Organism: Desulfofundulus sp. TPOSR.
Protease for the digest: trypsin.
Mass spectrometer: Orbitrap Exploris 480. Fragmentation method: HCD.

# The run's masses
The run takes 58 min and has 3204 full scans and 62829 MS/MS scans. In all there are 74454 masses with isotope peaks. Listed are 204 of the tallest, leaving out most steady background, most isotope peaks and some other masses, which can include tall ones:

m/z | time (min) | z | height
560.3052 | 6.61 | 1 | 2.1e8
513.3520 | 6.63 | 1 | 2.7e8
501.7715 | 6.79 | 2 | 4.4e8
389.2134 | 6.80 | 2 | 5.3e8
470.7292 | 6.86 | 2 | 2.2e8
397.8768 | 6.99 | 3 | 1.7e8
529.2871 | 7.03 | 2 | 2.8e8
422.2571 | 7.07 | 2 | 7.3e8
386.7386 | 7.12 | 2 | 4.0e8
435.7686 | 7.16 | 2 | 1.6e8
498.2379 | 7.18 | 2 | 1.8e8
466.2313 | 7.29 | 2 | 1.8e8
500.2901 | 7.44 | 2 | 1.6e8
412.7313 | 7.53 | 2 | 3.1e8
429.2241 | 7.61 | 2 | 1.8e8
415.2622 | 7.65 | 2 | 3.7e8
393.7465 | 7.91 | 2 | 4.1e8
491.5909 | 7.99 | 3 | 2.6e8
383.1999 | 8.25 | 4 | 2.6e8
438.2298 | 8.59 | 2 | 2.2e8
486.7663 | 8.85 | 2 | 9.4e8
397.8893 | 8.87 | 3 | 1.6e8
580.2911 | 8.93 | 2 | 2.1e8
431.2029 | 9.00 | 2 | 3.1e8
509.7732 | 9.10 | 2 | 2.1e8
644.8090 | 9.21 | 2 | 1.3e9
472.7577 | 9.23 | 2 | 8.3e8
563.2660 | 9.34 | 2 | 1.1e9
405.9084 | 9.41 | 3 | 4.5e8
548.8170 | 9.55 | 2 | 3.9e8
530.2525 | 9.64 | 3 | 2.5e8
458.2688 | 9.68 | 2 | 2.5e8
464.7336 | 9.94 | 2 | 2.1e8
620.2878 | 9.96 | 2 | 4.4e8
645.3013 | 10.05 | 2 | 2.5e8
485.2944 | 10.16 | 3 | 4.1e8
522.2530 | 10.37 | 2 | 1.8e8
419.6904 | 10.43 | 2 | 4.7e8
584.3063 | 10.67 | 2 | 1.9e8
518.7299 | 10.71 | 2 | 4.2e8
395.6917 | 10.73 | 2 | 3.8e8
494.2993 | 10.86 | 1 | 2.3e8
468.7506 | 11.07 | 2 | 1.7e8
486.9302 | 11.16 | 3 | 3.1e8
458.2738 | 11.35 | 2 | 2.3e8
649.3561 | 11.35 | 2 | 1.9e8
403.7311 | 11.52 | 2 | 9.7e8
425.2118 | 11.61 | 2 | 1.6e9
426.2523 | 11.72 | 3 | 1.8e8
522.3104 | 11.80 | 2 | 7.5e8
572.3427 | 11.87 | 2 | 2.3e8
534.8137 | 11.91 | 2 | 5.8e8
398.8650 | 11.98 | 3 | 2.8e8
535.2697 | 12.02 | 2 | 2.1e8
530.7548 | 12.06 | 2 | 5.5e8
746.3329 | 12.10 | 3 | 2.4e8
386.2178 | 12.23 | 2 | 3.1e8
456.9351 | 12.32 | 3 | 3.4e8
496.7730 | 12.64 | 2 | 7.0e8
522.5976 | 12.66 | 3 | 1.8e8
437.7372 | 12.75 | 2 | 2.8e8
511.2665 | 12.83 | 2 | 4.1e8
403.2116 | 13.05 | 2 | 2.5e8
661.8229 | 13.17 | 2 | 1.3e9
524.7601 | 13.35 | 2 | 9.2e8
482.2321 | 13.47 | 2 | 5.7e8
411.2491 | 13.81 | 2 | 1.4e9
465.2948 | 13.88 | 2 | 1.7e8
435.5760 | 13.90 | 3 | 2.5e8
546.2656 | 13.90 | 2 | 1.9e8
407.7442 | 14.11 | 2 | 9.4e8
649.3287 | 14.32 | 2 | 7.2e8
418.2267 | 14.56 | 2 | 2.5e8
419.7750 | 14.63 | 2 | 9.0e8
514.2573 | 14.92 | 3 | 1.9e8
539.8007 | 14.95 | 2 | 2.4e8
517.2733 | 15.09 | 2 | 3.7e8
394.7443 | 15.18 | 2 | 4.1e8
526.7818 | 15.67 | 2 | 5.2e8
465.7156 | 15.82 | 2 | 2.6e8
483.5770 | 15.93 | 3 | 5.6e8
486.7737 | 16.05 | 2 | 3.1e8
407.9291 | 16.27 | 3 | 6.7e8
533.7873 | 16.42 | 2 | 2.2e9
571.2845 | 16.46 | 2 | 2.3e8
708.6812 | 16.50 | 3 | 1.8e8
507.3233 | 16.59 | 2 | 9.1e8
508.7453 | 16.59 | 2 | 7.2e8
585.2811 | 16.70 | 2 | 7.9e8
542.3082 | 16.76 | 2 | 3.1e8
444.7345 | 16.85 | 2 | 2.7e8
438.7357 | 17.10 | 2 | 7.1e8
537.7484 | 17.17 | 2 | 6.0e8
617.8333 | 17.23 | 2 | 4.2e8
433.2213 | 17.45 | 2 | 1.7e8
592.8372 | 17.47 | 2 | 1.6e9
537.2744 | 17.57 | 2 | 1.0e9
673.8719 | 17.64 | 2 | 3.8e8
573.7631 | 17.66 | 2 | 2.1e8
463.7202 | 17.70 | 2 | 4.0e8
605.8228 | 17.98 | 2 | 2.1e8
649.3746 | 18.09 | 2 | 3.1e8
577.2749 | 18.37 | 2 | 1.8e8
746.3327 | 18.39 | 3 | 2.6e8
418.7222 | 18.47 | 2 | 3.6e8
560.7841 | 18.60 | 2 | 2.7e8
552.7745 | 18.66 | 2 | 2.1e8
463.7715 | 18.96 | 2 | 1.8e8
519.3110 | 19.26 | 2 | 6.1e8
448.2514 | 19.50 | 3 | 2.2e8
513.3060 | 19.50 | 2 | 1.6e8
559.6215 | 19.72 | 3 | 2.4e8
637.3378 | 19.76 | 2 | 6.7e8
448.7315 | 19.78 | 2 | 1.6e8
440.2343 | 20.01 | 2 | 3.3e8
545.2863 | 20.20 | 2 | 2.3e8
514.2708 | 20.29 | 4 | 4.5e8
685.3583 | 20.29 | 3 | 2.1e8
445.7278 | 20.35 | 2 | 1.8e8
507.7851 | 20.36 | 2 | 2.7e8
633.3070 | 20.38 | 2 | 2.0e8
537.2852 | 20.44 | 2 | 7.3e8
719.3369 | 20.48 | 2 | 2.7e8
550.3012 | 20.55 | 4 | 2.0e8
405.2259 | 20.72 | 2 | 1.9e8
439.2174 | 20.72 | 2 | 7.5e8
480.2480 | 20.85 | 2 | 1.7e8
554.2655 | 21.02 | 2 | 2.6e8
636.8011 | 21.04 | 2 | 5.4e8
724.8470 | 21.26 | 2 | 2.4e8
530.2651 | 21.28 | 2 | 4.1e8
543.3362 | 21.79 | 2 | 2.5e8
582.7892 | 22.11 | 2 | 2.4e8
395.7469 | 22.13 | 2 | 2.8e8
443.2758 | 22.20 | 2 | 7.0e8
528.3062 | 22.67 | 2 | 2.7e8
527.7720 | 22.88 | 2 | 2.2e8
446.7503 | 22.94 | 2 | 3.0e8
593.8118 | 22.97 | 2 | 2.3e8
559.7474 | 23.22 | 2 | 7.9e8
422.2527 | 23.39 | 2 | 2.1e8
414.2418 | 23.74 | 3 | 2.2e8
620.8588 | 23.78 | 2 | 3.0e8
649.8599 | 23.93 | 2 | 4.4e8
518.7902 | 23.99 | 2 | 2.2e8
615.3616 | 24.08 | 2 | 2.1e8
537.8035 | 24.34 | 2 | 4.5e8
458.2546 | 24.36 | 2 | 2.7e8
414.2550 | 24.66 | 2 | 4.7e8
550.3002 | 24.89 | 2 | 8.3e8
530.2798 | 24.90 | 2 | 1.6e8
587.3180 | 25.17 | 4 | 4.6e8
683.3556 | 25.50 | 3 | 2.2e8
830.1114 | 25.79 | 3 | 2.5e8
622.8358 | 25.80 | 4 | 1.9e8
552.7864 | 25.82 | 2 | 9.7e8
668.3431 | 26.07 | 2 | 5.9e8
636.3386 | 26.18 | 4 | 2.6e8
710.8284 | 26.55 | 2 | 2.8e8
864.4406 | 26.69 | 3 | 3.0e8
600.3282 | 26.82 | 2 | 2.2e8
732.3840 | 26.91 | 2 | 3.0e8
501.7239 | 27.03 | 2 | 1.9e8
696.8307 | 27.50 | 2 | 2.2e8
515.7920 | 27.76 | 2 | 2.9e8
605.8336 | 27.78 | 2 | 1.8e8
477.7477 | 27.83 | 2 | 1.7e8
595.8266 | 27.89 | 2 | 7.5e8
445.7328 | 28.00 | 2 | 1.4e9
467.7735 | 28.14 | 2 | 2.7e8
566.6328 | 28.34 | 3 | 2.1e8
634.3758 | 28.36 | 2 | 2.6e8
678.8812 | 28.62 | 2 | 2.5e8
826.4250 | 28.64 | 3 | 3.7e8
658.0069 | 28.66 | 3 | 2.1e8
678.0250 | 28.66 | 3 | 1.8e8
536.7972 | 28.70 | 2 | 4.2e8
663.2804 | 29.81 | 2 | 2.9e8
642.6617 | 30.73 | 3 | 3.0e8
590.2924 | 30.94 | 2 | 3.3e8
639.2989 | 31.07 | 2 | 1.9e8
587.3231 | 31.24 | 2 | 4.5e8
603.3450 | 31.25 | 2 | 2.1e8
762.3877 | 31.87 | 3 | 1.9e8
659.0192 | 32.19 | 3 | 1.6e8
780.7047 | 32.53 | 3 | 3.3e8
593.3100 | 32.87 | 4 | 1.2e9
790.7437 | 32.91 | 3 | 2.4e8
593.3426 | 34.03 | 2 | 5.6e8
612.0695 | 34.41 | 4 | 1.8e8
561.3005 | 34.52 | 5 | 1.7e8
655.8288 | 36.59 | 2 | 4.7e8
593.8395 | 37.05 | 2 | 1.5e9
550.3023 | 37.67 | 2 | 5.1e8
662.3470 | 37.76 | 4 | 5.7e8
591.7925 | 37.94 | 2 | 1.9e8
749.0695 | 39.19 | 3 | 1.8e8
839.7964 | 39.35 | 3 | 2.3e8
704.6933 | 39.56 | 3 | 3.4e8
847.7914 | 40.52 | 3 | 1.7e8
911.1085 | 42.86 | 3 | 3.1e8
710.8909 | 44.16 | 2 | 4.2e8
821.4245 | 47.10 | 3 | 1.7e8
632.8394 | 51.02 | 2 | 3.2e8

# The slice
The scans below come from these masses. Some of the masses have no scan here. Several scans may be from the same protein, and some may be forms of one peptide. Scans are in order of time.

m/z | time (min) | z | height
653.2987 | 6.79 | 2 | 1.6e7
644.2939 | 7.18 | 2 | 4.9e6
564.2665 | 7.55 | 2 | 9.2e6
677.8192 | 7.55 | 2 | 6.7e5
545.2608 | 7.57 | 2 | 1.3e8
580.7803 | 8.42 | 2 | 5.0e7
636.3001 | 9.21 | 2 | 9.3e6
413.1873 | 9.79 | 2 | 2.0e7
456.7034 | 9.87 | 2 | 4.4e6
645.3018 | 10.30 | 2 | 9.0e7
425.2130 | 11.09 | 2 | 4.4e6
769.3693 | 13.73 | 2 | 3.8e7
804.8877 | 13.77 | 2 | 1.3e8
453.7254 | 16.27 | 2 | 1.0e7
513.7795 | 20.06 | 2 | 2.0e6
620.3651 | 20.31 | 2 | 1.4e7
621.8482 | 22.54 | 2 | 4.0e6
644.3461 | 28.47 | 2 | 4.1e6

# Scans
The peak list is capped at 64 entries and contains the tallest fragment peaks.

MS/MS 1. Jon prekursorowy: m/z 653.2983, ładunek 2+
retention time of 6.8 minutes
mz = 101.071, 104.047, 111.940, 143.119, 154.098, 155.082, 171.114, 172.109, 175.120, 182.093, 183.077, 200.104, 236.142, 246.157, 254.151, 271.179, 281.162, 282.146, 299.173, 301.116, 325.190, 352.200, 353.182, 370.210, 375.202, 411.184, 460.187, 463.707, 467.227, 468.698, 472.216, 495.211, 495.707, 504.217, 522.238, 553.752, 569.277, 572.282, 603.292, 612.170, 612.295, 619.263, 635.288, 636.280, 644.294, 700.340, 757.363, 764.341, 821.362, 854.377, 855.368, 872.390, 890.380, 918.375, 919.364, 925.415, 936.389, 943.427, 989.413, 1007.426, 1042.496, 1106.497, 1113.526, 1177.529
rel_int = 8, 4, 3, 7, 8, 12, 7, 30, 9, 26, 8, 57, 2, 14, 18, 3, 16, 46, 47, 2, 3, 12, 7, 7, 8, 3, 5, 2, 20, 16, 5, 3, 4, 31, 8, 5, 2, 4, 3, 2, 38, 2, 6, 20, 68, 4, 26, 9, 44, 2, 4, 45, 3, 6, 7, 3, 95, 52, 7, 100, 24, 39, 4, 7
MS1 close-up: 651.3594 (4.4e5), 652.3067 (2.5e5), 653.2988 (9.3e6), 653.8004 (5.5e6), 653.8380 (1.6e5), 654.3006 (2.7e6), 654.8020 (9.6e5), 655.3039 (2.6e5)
Ions assigned: [(175.120, "y1 +R"), (246.157, "y2 +A"), (375.202, "y3 +E"), (522.238, "y4 +M(ox)"), (636.280, "y5 +N"), (764.341, "y6 +Q"), (821.362, "y7 +G"), (411.184, "y7^2"), (936.389, "y8 +N(deam)"), (468.698, "y8^2"), (1007.426, "y9 +A"), (504.217, "y9^2"), (1106.497, "y10 +V"), (553.752, "y10^2"), (1177.529, "y11 +A"), (200.104, "b2 +QA"), (299.173, "b3 +V"), (370.210, "b4 +A"), (572.282, "y5-64"), (700.340, "y6-64"), (757.363, "y7-64"), (872.390, "y8-64"), (918.375, "y8-18"), (919.364, "y8-17"), (460.187, "y8-17^2"), (943.427, "y9-64"), (989.413, "y9-18"), (472.216, "y9-64^2"), (495.211, "y9-18^2"), (495.707, "y9-17^2"), (1042.496, "y10-64"), (182.093, "b2-18"), (183.077, "b2-17"), (281.162, "b3-18"), (282.146, "b3-17"), (352.200, "b4-18"), (353.182, "b4-17"), (467.227, "b5-18"), (101.071, "a1"), (172.109, "a2"), (271.179, "a3"), (644.294, "precursor-18^2"), (143.119, "int AV-28"), (171.114, "int AV"), (301.116, "int N(deam)GQ")]
Suggested sequence: QAVAN(deam)GQNM(ox)EAR
Confidence: secure

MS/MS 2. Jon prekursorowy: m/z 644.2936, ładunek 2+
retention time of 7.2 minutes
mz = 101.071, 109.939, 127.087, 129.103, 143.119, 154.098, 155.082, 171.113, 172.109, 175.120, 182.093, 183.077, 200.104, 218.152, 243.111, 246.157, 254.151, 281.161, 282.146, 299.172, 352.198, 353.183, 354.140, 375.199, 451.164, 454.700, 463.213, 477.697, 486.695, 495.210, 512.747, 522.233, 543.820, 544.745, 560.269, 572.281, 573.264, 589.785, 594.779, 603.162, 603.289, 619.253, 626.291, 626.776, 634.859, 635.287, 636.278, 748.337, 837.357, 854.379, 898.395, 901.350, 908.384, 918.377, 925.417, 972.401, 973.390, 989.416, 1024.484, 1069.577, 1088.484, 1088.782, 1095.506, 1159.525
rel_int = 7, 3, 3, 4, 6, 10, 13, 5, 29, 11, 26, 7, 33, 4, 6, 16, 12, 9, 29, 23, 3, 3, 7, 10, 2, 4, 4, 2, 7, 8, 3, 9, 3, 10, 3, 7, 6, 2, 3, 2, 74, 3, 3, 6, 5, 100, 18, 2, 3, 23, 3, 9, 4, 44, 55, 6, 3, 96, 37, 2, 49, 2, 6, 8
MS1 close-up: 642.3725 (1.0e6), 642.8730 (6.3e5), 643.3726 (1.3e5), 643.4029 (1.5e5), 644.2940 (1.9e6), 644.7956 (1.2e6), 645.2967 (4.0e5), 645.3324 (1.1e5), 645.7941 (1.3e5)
Against scan 1, this peptide measures about 18.01 Da lighter. Shared peaks include scan 1's y1, y2, y3, y4 and y5.
Ions assigned: [(175.120, "y1 +R"), (246.157, "y2 +A"), (375.199, "y3 +E"), (522.233, "y4 +M(ox)"), (636.278, "y5 +N"), (183.077, "b2 +(pyro)-QA"), (282.146, "b3 +V"), (353.183, "b4 +A"), (572.281, "y5-64"), (619.253, "y5-17"), (918.377, "y8-17"), (989.416, "y9-17"), (495.210, "y9-17^2"), (1088.484, "y10-17"), (544.745, "y10-17^2"), (1159.525, "y11-17"), (748.337, "b8-18"), (155.082, "a2"), (254.151, "a3"), (635.287, "precursor-18^2"), (143.119, "int AV-28"), (171.113, "int AV"), (243.111, "int QN"), (101.071, "Imm-Q")]
Suggested sequence: (pyro)-QAVANGQNM(ox)EAR
Confidence: secure

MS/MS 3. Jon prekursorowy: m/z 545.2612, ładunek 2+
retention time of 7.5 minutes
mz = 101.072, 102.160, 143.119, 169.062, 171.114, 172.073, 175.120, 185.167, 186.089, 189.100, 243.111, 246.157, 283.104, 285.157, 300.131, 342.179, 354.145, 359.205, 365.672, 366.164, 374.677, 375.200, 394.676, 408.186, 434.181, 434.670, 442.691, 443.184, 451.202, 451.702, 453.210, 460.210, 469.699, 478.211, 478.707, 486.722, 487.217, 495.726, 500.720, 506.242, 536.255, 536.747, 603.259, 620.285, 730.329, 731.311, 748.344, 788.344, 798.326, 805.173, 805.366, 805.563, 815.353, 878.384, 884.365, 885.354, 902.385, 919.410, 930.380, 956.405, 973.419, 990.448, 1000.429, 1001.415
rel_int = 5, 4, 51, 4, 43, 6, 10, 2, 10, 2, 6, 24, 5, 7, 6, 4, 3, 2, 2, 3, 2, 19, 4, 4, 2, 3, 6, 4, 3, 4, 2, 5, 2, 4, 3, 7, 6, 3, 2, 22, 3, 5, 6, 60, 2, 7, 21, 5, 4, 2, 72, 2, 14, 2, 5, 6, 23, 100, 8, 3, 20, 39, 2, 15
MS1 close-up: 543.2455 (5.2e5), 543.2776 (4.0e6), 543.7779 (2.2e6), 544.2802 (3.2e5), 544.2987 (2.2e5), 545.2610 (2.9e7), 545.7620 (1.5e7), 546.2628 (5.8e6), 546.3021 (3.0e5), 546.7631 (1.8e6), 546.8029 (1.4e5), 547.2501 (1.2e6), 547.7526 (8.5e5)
Relative to scan 2, the neutral mass is about 198.06 Da lighter. Recurring here: that scan's y1, y2 and y3.
Ions assigned: [(175.120, "y1 +R"), (246.157, "y2 +A"), (375.200, "y3 +E"), (506.242, "y4 +M"), (620.285, "y5 +N"), (748.344, "y6 +Q"), (374.677, "y6^2"), (805.366, "y7 +G"), (919.410, "y8 +N"), (460.210, "y8^2"), (990.448, "y9 +A"), (495.726, "y9^2"), (171.114, "b2 +VA"), (285.157, "b3 +N"), (342.179, "b4 +G"), (603.259, "y5-17"), (730.329, "y6-18"), (731.311, "y6-17"), (365.672, "y6-18^2"), (366.164, "y6-17^2"), (788.344, "y7-17"), (394.676, "y7-17^2"), (902.385, "y8-17"), (451.202, "y8-18^2"), (973.419, "y9-17"), (486.722, "y9-18^2"), (487.217, "y9-17^2"), (453.210, "b5-17"), (143.119, "a2"), (536.255, "precursor-18^2"), (536.747, "precursor-17^2"), (172.073, "int NG"), (186.089, "int AN"), (243.111, "int QN"), (300.131, "int NGQ"), (101.072, "Imm-Q"), (451.702, "y8-18^2 iso1")]
Suggested sequence: VANGQNMEAR
Confidence: secure

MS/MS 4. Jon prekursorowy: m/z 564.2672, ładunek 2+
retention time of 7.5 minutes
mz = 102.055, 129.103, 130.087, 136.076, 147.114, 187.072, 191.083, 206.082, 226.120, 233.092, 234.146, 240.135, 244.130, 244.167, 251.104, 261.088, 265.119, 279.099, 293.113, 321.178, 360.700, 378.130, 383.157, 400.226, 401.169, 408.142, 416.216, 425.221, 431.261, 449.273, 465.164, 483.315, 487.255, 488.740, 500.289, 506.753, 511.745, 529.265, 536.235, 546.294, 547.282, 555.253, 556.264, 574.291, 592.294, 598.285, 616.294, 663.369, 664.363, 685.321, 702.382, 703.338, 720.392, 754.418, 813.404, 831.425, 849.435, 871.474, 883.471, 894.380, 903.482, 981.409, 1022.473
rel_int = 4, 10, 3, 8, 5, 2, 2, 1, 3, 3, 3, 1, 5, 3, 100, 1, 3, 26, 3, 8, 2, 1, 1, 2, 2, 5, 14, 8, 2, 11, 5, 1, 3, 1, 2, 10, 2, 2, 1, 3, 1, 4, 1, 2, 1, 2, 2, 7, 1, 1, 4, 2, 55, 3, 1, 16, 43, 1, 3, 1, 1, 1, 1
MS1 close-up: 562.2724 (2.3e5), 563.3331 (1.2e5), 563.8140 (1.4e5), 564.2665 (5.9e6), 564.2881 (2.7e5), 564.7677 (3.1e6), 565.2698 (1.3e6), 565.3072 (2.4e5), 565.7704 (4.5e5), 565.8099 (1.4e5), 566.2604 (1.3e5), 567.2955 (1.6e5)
Ions assigned: [(147.114, "y1 +K"), (234.146, "y2 +S"), (321.178, "y3 +S"), (449.273, "y4 +K"), (663.369, "y6 +VD"), (720.392, "y7 +G"), (360.700, "y7^2"), (849.435, "y8 +E"), (425.221, "y8^2"), (506.753, "y9^2 +Y"), (279.099, "b2 +DY"), (408.142, "b3 +E"), (465.164, "b4 +G"), (894.380, "b8"), (129.103, "y1-18"), (130.087, "y1-17"), (431.261, "y4-18"), (546.294, "y5-18"), (702.382, "y7-18"), (831.425, "y8-18"), (416.216, "y8-18^2"), (261.088, "b2-18"), (251.104, "a2"), (187.072, "int EG"), (244.130, "int DK"), (265.119, "int YE-28"), (293.113, "int YE"), (401.169, "int EGVD"), (102.055, "Imm-E"), (136.076, "Imm-Y")]
Suggested sequence: DYEGVDKSSK
Confidence: secure

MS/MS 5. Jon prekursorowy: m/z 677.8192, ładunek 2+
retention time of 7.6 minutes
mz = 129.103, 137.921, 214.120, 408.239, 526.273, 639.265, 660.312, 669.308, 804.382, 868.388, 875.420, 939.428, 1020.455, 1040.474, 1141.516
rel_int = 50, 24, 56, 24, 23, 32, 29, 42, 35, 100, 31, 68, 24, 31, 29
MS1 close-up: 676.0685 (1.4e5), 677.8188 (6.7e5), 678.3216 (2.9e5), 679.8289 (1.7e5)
Ions assigned: [(868.388, "y8"), (939.428, "y9 +A"), (1040.474, "y10 +T"), (1141.516, "y11 +T"), (214.120, "b2 +VN"), (669.308, "precursor-17^2")]
Suggested sequence: VNTTAGTASEM(ox)TR
Confidence: probable

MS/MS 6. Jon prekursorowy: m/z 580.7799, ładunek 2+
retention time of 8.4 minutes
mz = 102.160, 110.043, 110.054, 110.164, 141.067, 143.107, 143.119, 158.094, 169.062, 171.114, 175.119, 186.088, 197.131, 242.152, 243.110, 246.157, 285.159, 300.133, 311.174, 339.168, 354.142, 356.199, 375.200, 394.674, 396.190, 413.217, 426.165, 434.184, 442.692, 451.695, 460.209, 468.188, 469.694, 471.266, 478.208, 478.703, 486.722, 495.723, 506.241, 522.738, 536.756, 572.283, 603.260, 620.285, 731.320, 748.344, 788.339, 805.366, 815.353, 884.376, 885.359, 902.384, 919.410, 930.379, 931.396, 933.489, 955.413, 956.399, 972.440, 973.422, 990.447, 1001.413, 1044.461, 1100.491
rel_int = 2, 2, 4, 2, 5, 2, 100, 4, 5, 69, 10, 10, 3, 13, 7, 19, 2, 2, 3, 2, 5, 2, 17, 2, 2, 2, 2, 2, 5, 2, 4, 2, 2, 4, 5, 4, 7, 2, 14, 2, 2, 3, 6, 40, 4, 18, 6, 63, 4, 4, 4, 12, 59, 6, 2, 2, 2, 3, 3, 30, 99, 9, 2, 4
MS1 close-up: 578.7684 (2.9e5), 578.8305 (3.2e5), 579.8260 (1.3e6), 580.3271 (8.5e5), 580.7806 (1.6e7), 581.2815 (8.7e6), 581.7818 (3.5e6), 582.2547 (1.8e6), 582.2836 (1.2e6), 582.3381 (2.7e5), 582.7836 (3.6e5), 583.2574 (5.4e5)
Compared with scan 3, this peptide measures about 71.04 Da heavier. The peaks in common include that scan's y4, y5, y6, y7, y8, y8^2, y9 and y9^2. Shifted by that mass: that scan's b2 to 242.152 (b3 here), b3 to 356.199 (b4 here), b4 to 413.217 (b5 here).
Ions assigned: [(175.119, "y1 +R"), (246.157, "y2 +A"), (375.200, "y3 +E"), (506.241, "y4 +M"), (620.285, "y5 +N"), (748.344, "y6 +Q"), (805.366, "y7 +G"), (919.410, "y8 +N"), (460.209, "y8^2"), (990.447, "y9 +A"), (495.723, "y9^2"), (171.114, "b2 +AV"), (242.152, "b3 +A"), (356.199, "b4 +N"), (413.217, "b5 +G"), (158.094, "y1-17"), (603.260, "y5-17"), (731.320, "y6-17"), (788.339, "y7-17"), (394.674, "y7-17^2"), (902.384, "y8-17"), (451.695, "y8-17^2"), (972.440, "y9-18"), (973.422, "y9-17"), (486.722, "y9-18^2"), (339.168, "b4-17"), (396.190, "b5-17"), (143.119, "a2"), (186.088, "int AN"), (243.110, "int QN"), (285.159, "int VAN"), (300.133, "int NGQ")]
Suggested sequence: AVANGQNMEAR
Confidence: secure

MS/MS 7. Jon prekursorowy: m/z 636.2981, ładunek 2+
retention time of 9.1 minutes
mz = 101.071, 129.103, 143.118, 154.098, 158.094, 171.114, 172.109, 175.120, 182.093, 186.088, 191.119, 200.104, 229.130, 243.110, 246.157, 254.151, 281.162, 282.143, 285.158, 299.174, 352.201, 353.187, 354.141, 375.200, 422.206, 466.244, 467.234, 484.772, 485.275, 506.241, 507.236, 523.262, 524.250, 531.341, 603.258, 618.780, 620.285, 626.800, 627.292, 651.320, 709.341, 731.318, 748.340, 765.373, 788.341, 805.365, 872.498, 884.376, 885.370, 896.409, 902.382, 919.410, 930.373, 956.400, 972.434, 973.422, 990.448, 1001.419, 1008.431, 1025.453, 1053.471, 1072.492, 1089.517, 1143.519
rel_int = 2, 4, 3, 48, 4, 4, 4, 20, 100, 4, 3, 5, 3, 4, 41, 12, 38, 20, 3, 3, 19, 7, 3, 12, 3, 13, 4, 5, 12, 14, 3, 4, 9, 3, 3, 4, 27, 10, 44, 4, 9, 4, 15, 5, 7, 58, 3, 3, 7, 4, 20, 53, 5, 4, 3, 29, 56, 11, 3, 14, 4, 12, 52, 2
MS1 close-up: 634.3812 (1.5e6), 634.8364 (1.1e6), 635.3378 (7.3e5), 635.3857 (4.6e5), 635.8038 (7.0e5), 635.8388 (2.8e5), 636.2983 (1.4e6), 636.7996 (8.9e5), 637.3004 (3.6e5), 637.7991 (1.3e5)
Against scan 2, the neutral mass is about 15.99 Da lighter. Shared peaks include scan 2's b3, b4, y1, y2 and y3. Moved by the same mass: that scan's y4 to 506.241, y5 to 620.285.
Ions assigned: [(175.120, "y1 +R"), (246.157, "y2 +A"), (375.200, "y3 +E"), (506.241, "y4 +M"), (620.285, "y5 +N"), (748.340, "y6 +Q"), (805.365, "y7 +G"), (919.410, "y8 +N"), (990.448, "y9 +A"), (1089.517, "y10 +V"), (282.143, "b3 +(pyro)-QAV"), (353.187, "b4 +A"), (524.250, "b6 +NG"), (158.094, "y1-17"), (229.130, "y2-17"), (603.258, "y5-17"), (731.318, "y6-17"), (788.341, "y7-17"), (902.382, "y8-17"), (972.434, "y9-18"), (973.422, "y9-17"), (1072.492, "y10-17"), (1143.519, "y11-17"), (1008.431, "b10-18"), (254.151, "a3"), (627.292, "precursor-18^2"), (143.118, "int AV-28"), (171.114, "int AV"), (186.088, "int AN"), (243.110, "int QN"), (285.158, "int VAN"), (101.071, "Imm-Q")]
Suggested sequence: (pyro)-QAVANGQNMEAR
Confidence: secure

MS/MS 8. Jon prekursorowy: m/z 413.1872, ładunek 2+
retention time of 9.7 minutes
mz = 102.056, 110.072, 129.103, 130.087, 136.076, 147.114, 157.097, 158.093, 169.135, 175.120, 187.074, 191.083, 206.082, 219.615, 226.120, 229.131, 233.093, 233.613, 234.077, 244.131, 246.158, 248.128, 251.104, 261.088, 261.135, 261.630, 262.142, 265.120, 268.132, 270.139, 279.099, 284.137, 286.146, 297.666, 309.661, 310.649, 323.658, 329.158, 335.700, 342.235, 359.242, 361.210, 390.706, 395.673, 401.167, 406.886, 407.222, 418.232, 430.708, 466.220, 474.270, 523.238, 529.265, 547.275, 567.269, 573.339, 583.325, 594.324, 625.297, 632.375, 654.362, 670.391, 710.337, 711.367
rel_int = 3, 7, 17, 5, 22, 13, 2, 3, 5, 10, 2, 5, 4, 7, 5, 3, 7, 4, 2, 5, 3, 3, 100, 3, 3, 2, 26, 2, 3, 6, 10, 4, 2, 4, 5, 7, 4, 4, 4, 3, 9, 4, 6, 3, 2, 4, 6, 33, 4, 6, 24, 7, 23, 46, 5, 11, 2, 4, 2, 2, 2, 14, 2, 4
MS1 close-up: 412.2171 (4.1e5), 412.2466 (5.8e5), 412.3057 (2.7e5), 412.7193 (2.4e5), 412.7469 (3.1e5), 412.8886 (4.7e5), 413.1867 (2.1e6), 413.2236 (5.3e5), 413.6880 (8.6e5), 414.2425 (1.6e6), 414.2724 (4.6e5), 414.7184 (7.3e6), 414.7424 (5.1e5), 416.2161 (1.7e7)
Compared with scan 4, the neutral mass is about 302.16 Da lighter. Recurring here: that scan's b2 and y1. Moved by the same mass: that scan's y6 to 361.210 (y3 here), y7 to 418.232 (y4 here), y8 to 547.275 (y5 here).
Ions assigned: [(147.114, "y1 +K"), (262.142, "y2 +D"), (361.210, "y3 +V"), (418.232, "y4 +G"), (547.275, "y5 +E"), (710.337, "y6 +Y"), (279.099, "b2 +DY"), (129.103, "y1-18"), (130.087, "y1-17"), (244.131, "y2-18"), (529.265, "y5-18"), (261.088, "b2-18"), (251.104, "a2"), (157.097, "int GV"), (187.074, "int EG"), (401.167, "int EGVD"), (102.056, "Imm-E"), (136.076, "Imm-Y")]
Suggested sequence: DYEGVDK
Confidence: secure

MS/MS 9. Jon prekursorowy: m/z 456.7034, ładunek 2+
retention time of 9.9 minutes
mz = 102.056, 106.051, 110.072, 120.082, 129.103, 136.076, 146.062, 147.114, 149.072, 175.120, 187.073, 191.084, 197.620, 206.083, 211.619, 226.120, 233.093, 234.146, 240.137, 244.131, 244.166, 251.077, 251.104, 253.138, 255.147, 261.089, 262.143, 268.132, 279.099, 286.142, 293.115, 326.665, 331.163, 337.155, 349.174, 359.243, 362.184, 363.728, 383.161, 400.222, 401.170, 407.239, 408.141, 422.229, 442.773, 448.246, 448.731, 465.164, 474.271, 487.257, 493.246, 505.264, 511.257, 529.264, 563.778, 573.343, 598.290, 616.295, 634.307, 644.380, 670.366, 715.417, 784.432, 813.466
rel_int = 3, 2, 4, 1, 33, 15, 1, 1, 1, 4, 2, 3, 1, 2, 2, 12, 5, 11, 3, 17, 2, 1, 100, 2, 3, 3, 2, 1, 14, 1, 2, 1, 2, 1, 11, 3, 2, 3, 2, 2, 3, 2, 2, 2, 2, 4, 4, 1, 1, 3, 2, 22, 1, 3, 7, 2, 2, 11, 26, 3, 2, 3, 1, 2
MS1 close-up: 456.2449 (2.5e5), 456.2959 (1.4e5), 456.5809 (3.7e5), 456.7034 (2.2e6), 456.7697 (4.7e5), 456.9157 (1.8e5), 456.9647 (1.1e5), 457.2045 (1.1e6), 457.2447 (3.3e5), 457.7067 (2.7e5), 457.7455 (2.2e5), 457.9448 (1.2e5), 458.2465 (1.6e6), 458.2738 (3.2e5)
Compared with scan 8, this peptide measures about 87.03 Da heavier. Shared peaks include that scan's b2. Shifted by that mass: scan 8's y1 to 234.146 (y2 here), y2 to 349.174 (y3 here), y3 to 448.246 (y4 here), y4 to 505.264 (y5 here), y5 to 634.307 (y6 here).
Ions assigned: [(106.051, "y1 +S"), (234.146, "y2 +K"), (349.174, "y3 +D"), (448.246, "y4 +V"), (505.264, "y5 +G"), (253.138, "y5^2"), (634.307, "y6 +E"), (279.099, "b2 +DY"), (408.141, "b3 +E"), (465.164, "b4 +G"), (331.163, "y3-18"), (487.257, "y5-18"), (244.131, "y5-18^2"), (616.295, "y6-18"), (261.089, "b2-18"), (251.104, "a2"), (187.073, "int EG"), (268.132, "int EGV-18"), (286.142, "int EGV"), (293.115, "int YE"), (400.222, "int GVDK"), (401.170, "int EGVD"), (102.056, "Imm-E"), (136.076, "Imm-Y")]
Suggested sequence: DYEGVDKS
Confidence: secure

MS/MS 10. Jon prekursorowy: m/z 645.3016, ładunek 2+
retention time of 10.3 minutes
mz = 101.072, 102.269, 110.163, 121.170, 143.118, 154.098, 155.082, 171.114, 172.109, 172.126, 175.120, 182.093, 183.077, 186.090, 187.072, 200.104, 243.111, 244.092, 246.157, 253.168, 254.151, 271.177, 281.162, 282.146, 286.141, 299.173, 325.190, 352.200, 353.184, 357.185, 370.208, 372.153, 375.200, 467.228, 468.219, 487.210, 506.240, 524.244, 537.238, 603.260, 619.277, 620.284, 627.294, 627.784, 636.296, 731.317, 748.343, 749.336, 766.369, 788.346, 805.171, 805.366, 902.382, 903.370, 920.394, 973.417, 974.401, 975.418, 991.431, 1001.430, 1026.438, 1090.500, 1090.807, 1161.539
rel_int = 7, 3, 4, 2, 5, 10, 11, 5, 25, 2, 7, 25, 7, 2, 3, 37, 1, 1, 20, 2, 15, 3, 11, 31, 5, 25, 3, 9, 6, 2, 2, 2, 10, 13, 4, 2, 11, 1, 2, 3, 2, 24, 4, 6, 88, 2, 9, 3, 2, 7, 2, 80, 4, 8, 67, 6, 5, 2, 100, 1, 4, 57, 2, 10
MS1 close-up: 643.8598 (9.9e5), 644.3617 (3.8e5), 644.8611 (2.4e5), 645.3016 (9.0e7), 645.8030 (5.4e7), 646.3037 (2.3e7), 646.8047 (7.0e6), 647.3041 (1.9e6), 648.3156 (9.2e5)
Relative to scan 1, the neutral mass is about 15.99 Da lighter. Shared peaks include that scan's b2, b3, b4, y1, y2 and y3. Shifted by that mass: that scan's y4 to 506.240, y5 to 620.284, y6 to 748.343, y7 to 805.366, y8 to 920.394.
Ions assigned: [(175.120, "y1 +R"), (246.157, "y2 +A"), (375.200, "y3 +E"), (506.240, "y4 +M"), (620.284, "y5 +N"), (748.343, "y6 +Q"), (805.366, "y7 +G"), (920.394, "y8 +N(deam)"), (991.431, "y9 +A"), (1090.500, "y10 +V"), (1161.539, "y11 +A"), (200.104, "b2 +QA"), (299.173, "b3 +V"), (370.208, "b4 +A"), (603.260, "y5-17"), (731.317, "y6-17"), (788.346, "y7-17"), (902.382, "y8-18"), (903.370, "y8-17"), (973.417, "y9-18"), (974.401, "y9-17"), (487.210, "y9-18^2"), (537.238, "y10-17^2"), (182.093, "b2-18"), (183.077, "b2-17"), (281.162, "b3-18"), (282.146, "b3-17"), (352.200, "b4-18"), (353.184, "b4-17"), (467.228, "b5-18"), (524.244, "b6-18"), (1026.438, "b10-18"), (101.072, "a1"), (172.109, "a2"), (271.177, "a3"), (636.296, "precursor-18^2"), (143.118, "int AV-28"), (171.114, "int AV"), (186.090, "int GQ"), (187.072, "int AN(deam)"), (243.111, "int QN"), (244.092, "int AN(deam)G"), (286.141, "int VAN(deam)"), (372.153, "int AN(deam)GQ")]
Suggested sequence: QAVAN(deam)GQNMEAR
Confidence: secure

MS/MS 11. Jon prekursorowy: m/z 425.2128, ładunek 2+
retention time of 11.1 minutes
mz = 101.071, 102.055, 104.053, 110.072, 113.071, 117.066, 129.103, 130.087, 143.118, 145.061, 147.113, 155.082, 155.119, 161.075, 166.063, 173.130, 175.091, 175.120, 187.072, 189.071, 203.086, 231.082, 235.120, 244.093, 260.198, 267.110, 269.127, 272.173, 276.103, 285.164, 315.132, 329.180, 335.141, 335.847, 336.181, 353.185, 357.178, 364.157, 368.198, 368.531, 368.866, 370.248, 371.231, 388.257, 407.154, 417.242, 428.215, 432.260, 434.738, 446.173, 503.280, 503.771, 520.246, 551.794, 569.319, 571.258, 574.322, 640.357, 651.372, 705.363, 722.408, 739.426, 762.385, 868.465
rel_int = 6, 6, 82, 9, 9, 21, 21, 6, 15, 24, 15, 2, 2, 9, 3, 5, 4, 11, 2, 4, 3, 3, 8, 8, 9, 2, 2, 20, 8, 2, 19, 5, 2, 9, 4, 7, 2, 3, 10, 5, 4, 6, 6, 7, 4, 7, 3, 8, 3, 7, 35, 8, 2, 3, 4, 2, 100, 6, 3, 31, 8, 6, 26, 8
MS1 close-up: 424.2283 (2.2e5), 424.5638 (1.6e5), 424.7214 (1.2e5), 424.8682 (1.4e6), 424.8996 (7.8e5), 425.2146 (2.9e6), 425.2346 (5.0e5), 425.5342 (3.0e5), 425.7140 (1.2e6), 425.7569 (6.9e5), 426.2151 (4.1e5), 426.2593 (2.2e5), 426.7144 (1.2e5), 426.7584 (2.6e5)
Ions assigned: [(147.113, "y1 +K"), (260.198, "y2 +I"), (388.257, "y3 +Q"), (503.280, "y4 +D"), (574.322, "y5 +A"), (705.363, "y6 +M"), (353.185, "y6^2"), (762.385, "y7 +G"), (145.061, "b2 +SG"), (276.103, "b3 +M"), (129.103, "y1-18"), (130.087, "y1-17"), (370.248, "y3-18"), (371.231, "y3-17"), (117.066, "a2"), (161.075, "int GM-28"), (175.091, "int MA-28"), (187.072, "int AD"), (189.071, "int GM"), (203.086, "int MA"), (244.093, "int DQ"), (315.132, "int ADQ"), (357.178, "int DQI"), (428.215, "int ADQI"), (446.173, "int MADQ"), (101.071, "Imm-Q"), (104.053, "Imm-M")]
Suggested sequence: SGMADQIK
Confidence: secure

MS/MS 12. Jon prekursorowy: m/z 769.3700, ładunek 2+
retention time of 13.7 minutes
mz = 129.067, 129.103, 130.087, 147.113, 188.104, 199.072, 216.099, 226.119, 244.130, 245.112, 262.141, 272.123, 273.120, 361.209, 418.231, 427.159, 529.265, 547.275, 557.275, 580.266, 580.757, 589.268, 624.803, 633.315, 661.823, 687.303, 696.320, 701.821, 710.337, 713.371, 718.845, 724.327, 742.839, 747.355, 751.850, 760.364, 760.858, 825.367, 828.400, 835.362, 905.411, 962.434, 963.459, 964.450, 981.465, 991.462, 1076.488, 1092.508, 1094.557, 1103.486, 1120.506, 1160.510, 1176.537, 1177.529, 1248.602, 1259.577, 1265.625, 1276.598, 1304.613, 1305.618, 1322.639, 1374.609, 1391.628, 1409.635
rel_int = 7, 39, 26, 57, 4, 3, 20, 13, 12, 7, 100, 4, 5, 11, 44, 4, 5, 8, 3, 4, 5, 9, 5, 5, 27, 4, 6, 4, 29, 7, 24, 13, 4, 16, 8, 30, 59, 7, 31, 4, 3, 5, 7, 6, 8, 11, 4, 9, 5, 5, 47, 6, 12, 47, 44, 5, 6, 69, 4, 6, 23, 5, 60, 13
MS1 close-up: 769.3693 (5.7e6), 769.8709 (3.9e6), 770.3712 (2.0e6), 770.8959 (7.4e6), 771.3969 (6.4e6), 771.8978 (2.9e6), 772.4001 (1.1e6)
Against scan 8, this peptide measures about 712.37 Da heavier. Recurring here: scan 8's y1, y2, y3, y4, y5 and y6. Moved by the same mass: scan 8's b2 to 991.462 (b9 here).
Ions assigned: [(147.113, "y1 +K"), (262.141, "y2 +D"), (361.209, "y3 +V"), (418.231, "y4 +G"), (547.275, "y5 +E"), (710.337, "y6 +Y"), (825.367, "y7 +D"), (981.465, "y8 +R"), (1094.557, "y9 +I"), (1265.625, "y11 +GN"), (633.315, "y11^2"), (1322.639, "y12 +G"), (661.823, "y12^2"), (718.845, "y13^2 +N"), (216.099, "b2 +TN"), (273.120, "b3 +G"), (557.275, "b6 +GNI"), (713.371, "b7 +R"), (828.400, "b8 +D"), (991.462, "b9 +Y"), (1120.506, "b10 +E"), (1177.529, "b11 +G"), (589.268, "b11^2"), (1276.598, "b12 +V"), (1391.628, "b13 +D"), (696.320, "b13^2"), (129.103, "y1-18"), (130.087, "y1-17"), (244.130, "y2-18"), (245.112, "y2-17"), (529.265, "y5-18"), (963.459, "y8-18"), (964.450, "y8-17"), (1248.602, "y11-17"), (624.803, "y11-17^2"), (1305.618, "y12-17"), (199.072, "b2-17"), (427.159, "b5-17"), (1103.486, "b10-17"), (1160.510, "b11-17"), (580.266, "b11-18^2"), (580.757, "b11-17^2"), (1259.577, "b12-17"), (1374.609, "b13-17"), (188.104, "a2"), (1092.508, "a10"), (760.364, "precursor-18^2"), (760.858, "precursor-17^2"), (272.123, "int GVD")]
Suggested sequence: TNGGNIRDYEGVDK
Confidence: secure

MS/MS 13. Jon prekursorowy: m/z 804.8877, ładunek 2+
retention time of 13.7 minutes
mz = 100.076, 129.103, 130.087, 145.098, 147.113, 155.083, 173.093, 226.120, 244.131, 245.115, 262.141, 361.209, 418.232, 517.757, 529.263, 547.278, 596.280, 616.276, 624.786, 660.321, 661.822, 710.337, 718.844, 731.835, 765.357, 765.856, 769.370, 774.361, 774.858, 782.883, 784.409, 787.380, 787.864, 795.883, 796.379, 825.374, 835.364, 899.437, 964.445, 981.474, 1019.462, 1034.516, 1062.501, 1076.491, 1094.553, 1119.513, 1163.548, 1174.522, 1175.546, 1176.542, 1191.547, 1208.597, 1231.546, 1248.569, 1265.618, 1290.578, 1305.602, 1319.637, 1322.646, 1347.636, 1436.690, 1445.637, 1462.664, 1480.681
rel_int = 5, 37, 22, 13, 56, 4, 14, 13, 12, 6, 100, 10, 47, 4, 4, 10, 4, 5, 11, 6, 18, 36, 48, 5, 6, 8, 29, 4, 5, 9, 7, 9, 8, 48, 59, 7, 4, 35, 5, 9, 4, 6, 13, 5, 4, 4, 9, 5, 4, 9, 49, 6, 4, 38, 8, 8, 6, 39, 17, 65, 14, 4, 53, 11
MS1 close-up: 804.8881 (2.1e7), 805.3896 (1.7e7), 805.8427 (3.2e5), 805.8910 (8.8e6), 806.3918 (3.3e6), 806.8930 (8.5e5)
Compared with scan 12, the neutral mass is about 71.04 Da heavier. The peaks in common include that scan's y6, y7, y8, y9, y11, y12, y12^2 and y13^2. Shifted by that mass: that scan's b7 to 784.409 (b8 here), b8 to 899.437 (b9 here), b9 to 1062.501 (b10 here), b10 to 1191.547 (b11 here), b11 to 1248.569 (b12 here).
Ions assigned: [(147.113, "y1 +K"), (262.141, "y2 +D"), (361.209, "y3 +V"), (418.232, "y4 +G"), (547.278, "y5 +E"), (710.337, "y6 +Y"), (825.374, "y7 +D"), (981.474, "y8 +R"), (1094.553, "y9 +I"), (1208.597, "y10 +N"), (1265.618, "y11 +G"), (1322.646, "y12 +G"), (661.822, "y12^2"), (1436.690, "y13 +N"), (718.844, "y13^2"), (769.370, "y14^2 +T"), (173.093, "b2 +AT"), (784.409, "b8"), (899.437, "b9 +D"), (1062.501, "b10 +Y"), (1191.547, "b11 +E"), (596.280, "b11^2"), (1248.569, "b12 +G"), (624.786, "b12^2"), (1347.636, "b13 +V"), (1462.664, "b14 +D"), (731.835, "b14^2"), (129.103, "y1-18"), (130.087, "y1-17"), (244.131, "y2-18"), (245.115, "y2-17"), (529.263, "y5-18"), (964.445, "y8-17"), (1305.602, "y12-17"), (155.083, "b2-18"), (1174.522, "b11-17"), (1231.546, "b12-17"), (616.276, "b12-17^2"), (1445.637, "b14-17"), (145.098, "a2"), (1163.548, "a11"), (1319.637, "a13"), (795.883, "precursor-18^2"), (796.379, "precursor-17^2")]
Suggested sequence: ATNGGNIRDYEGVDK
Confidence: secure

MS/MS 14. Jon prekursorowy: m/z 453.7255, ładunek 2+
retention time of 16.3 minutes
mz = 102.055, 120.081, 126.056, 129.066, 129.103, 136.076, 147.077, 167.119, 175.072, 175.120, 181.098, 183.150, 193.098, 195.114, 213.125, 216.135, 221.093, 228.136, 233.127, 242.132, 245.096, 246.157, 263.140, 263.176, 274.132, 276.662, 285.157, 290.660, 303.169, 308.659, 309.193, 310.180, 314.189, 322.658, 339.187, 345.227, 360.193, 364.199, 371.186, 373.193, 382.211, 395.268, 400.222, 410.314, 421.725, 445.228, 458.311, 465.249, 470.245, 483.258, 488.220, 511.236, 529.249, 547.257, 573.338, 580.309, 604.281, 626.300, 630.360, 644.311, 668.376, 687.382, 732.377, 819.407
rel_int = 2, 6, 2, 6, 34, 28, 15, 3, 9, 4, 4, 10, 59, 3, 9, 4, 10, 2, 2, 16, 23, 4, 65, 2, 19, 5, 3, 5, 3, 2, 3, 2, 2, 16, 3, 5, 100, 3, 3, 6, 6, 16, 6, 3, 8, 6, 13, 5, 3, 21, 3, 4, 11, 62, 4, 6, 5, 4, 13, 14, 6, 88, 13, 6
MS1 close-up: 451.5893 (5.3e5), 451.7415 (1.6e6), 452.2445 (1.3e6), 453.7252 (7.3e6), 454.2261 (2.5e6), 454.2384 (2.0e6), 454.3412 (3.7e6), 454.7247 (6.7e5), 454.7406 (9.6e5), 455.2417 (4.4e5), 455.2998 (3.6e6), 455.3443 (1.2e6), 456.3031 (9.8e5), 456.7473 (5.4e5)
Ions assigned: [(263.140, "y2 +PF"), (360.193, "y3 +P"), (604.281, "y5 +PM(ox)"), (732.377, "y6 +K"), (819.407, "y7 +S"), (175.072, "b2 +SS"), (303.169, "b3 +K"), (400.222, "b4 +P"), (547.257, "b5 +M(ox)"), (274.132, "b5^2"), (644.311, "b6 +P"), (322.658, "b6^2"), (371.186, "b7^2 +P"), (668.376, "y6-64"), (285.157, "b3-18"), (382.211, "b4-18"), (483.258, "b5-64"), (529.249, "b5-18"), (580.309, "b6-64"), (626.300, "b6-18"), (147.077, "a2"), (421.725, "precursor-64^2"), (167.119, "int PP-28"), (195.114, "int PP"), (216.135, "int SK"), (245.096, "int PM(ox)"), (373.193, "int KPM(ox)"), (470.245, "int KPM(ox)P"), (120.081, "Imm-F")]
Suggested sequence: SSKPM(ox)PPF
Confidence: secure

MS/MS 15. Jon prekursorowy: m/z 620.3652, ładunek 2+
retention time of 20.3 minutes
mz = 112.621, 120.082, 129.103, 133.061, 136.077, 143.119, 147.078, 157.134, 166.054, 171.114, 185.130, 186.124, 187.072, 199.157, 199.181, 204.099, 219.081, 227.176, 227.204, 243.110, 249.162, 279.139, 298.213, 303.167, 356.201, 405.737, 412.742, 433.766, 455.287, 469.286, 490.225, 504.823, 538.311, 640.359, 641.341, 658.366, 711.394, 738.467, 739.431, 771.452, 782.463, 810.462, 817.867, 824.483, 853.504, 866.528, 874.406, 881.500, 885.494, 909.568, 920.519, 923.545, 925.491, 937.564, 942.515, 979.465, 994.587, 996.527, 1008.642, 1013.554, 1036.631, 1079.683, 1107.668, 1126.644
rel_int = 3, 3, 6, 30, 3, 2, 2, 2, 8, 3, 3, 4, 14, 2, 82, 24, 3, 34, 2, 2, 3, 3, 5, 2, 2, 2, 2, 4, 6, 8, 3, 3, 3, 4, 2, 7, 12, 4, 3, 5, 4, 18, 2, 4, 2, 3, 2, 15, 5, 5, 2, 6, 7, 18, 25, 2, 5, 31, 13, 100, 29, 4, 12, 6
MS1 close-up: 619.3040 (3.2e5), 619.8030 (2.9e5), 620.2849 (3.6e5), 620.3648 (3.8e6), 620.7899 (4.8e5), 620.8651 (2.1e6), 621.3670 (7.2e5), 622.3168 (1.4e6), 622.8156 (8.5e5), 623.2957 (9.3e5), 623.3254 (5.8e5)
Ions assigned: [(133.061, "y1 +N"), (204.099, "y2 +A"), (303.167, "y3 +V"), (658.366, "y6 +RQA"), (771.452, "y7 +L"), (885.494, "y8 +N"), (942.515, "y9 +G"), (1013.554, "y10 +A"), (1126.644, "y11 +I"), (227.176, "b2 +LI"), (298.213, "b3 +A"), (738.467, "b7"), (866.528, "b8 +Q"), (433.766, "b8^2"), (937.564, "b9 +A"), (1036.631, "b10 +V"), (1107.668, "b11 +A"), (187.072, "y2-17"), (641.341, "y6-17"), (925.491, "y9-17"), (996.527, "y10-17"), (199.181, "a2"), (909.568, "a9"), (1008.642, "a10"), (143.119, "int AV-28"), (157.134, "int IA-28"), (171.114, "int AV"), (185.130, "int IA"), (243.110, "int AGN")]
Suggested sequence: LIAGNLRQAVAN
Confidence: secure

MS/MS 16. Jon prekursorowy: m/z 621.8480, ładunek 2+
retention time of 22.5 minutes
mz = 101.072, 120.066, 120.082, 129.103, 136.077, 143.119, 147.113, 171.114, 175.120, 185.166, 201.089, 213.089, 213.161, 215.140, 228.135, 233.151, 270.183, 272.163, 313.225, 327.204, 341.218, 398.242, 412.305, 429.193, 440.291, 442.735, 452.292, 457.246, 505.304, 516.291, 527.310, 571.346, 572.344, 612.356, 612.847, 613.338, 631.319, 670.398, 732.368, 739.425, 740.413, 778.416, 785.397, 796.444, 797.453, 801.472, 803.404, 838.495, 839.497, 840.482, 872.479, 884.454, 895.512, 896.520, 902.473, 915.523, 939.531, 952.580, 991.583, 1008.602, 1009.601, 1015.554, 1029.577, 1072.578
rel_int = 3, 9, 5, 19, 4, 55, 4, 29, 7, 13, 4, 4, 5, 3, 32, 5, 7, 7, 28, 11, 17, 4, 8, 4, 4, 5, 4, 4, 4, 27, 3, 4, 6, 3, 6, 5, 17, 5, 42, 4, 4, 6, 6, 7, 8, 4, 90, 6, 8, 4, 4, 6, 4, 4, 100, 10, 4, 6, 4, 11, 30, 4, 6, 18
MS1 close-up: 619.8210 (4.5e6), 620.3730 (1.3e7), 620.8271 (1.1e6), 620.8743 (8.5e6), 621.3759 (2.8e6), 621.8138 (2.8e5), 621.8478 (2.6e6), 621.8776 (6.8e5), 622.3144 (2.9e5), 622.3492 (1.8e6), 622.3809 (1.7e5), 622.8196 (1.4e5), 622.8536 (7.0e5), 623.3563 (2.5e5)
Ions assigned: [(175.120, "y1 +R"), (516.291, "y5"), (631.319, "y6 +N(deam)"), (732.368, "y7 +T"), (803.404, "y8 +A"), (902.473, "y9 +V"), (1015.554, "y10 +I"), (1072.578, "y11 +G"), (171.114, "b2 +GI"), (228.135, "b3 +G"), (341.218, "b4 +I"), (440.291, "b5 +V"), (785.397, "y8-18"), (884.454, "y9-18"), (442.735, "y9-18^2"), (143.119, "a2"), (313.225, "a4"), (612.847, "precursor-18^2"), (613.338, "precursor-17^2"), (185.166, "int IV-28"), (213.161, "int IV"), (270.183, "int GIV"), (272.163, "int VAT")]
Suggested sequence: GIGIVATN(deam)GGNIR
Confidence: secure

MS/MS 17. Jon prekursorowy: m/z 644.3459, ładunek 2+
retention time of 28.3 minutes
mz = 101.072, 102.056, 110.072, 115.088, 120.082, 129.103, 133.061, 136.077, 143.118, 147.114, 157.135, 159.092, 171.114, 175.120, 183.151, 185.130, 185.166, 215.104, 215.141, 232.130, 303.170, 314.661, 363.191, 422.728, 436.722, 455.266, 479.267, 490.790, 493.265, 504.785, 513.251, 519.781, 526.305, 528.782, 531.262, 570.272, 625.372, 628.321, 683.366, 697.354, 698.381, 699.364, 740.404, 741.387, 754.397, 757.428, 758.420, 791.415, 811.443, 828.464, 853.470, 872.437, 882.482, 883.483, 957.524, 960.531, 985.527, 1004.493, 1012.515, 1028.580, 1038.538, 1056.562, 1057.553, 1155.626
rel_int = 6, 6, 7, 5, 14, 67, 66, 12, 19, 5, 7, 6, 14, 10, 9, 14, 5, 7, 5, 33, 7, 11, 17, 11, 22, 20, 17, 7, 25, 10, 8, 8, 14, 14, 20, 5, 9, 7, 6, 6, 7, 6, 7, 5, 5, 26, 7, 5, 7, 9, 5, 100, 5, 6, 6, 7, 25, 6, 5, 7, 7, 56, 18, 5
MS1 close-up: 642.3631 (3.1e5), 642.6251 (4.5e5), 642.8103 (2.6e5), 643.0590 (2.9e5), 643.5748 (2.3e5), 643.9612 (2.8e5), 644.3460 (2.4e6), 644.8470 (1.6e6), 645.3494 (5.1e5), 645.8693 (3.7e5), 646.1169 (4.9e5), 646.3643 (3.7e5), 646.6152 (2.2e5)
Ions assigned: [(133.061, "y1 +N"), (232.130, "y2 +V"), (757.428, "y7"), (303.170, "b3 +SSK"), (531.262, "b5 +PM"), (628.321, "b6 +P"), (314.661, "b6^2"), (363.191, "b7^2 +P"), (872.437, "b8 +F"), (436.722, "b8^2"), (985.527, "b9 +I"), (493.265, "b9^2"), (1056.562, "b10 +A"), (528.782, "b10^2"), (1155.626, "b11 +V"), (215.104, "y2-17"), (740.404, "y7-17"), (513.251, "b5-18"), (1038.538, "b10-18"), (519.781, "b10-18^2"), (957.524, "a9"), (143.118, "int AV-28"), (157.135, "int IA-28"), (171.114, "int AV"), (185.130, "int IA"), (455.266, "int PPFI"), (526.305, "int PPFIA"), (625.372, "int PPFIAV"), (683.366, "int PMPPFI"), (120.082, "Imm-F")]
Suggested sequence: SSKPMPPFIAVN
Confidence: secure

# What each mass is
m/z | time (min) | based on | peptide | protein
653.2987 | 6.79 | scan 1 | QAVAN(deam)GQNM(ox)EAR | Iron-containing alcohol dehydrogenase (A0A6N7IMC2)
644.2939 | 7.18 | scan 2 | (pyro)-QAVANGQNM(ox)EAR | Iron-containing alcohol dehydrogenase (A0A6N7IMC2)
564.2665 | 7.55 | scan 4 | DYEGVDKSSK | Iron-containing alcohol dehydrogenase (A0A6N7IMC2)
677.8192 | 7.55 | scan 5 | VNTTAGTASEM(ox)TR | Iron-containing alcohol dehydrogenase (A0A6N7IMC2)
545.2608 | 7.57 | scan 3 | VANGQNMEAR | Iron-containing alcohol dehydrogenase (A0A6N7IMC2)
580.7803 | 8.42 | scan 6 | AVANGQNMEAR | Iron-containing alcohol dehydrogenase (A0A6N7IMC2)
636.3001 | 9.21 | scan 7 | (pyro)-QAVANGQNMEAR | Iron-containing alcohol dehydrogenase (A0A6N7IMC2)
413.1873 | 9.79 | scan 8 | DYEGVDK | Iron-containing alcohol dehydrogenase (A0A6N7IMC2)
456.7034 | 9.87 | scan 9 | DYEGVDKS | Iron-containing alcohol dehydrogenase (A0A6N7IMC2)
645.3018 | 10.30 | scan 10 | QAVAN(deam)GQNMEAR | Iron-containing alcohol dehydrogenase (A0A6N7IMC2)
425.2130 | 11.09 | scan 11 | SGMADQIK | Iron-containing alcohol dehydrogenase (A0A6N7IMC2)
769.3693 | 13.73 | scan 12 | TNGGNIRDYEGVDK | Iron-containing alcohol dehydrogenase (A0A6N7IMC2)
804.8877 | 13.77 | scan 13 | ATNGGNIRDYEGVDK | Iron-containing alcohol dehydrogenase (A0A6N7IMC2)
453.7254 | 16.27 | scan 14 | SSKPM(ox)PPF | Iron-containing alcohol dehydrogenase (A0A6N7IMC2)
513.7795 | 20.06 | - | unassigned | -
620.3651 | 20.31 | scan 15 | LIAGNLRQAVAN | Iron-containing alcohol dehydrogenase (A0A6N7IMC2)
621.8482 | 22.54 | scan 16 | GIGIVATN(deam)GGNIR | Iron-containing alcohol dehydrogenase (A0A6N7IMC2)
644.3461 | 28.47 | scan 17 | SSKPMPPFIAVN | Iron-containing alcohol dehydrogenase (A0A6N7IMC2)

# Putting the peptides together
- Scans 1, 2, 3, 4, 5, 6, 7, 8, 9, 10, 11, 12, 13, 14, 15, 16 and 17: 14 peptides of Iron-containing alcohol dehydrogenase (GFC01_00315, A0A6N7IMC2, Desulfofundulus thermobenzoicus). These scans cover residues 49-56, 110-152 and 226-244 of its 387 residues.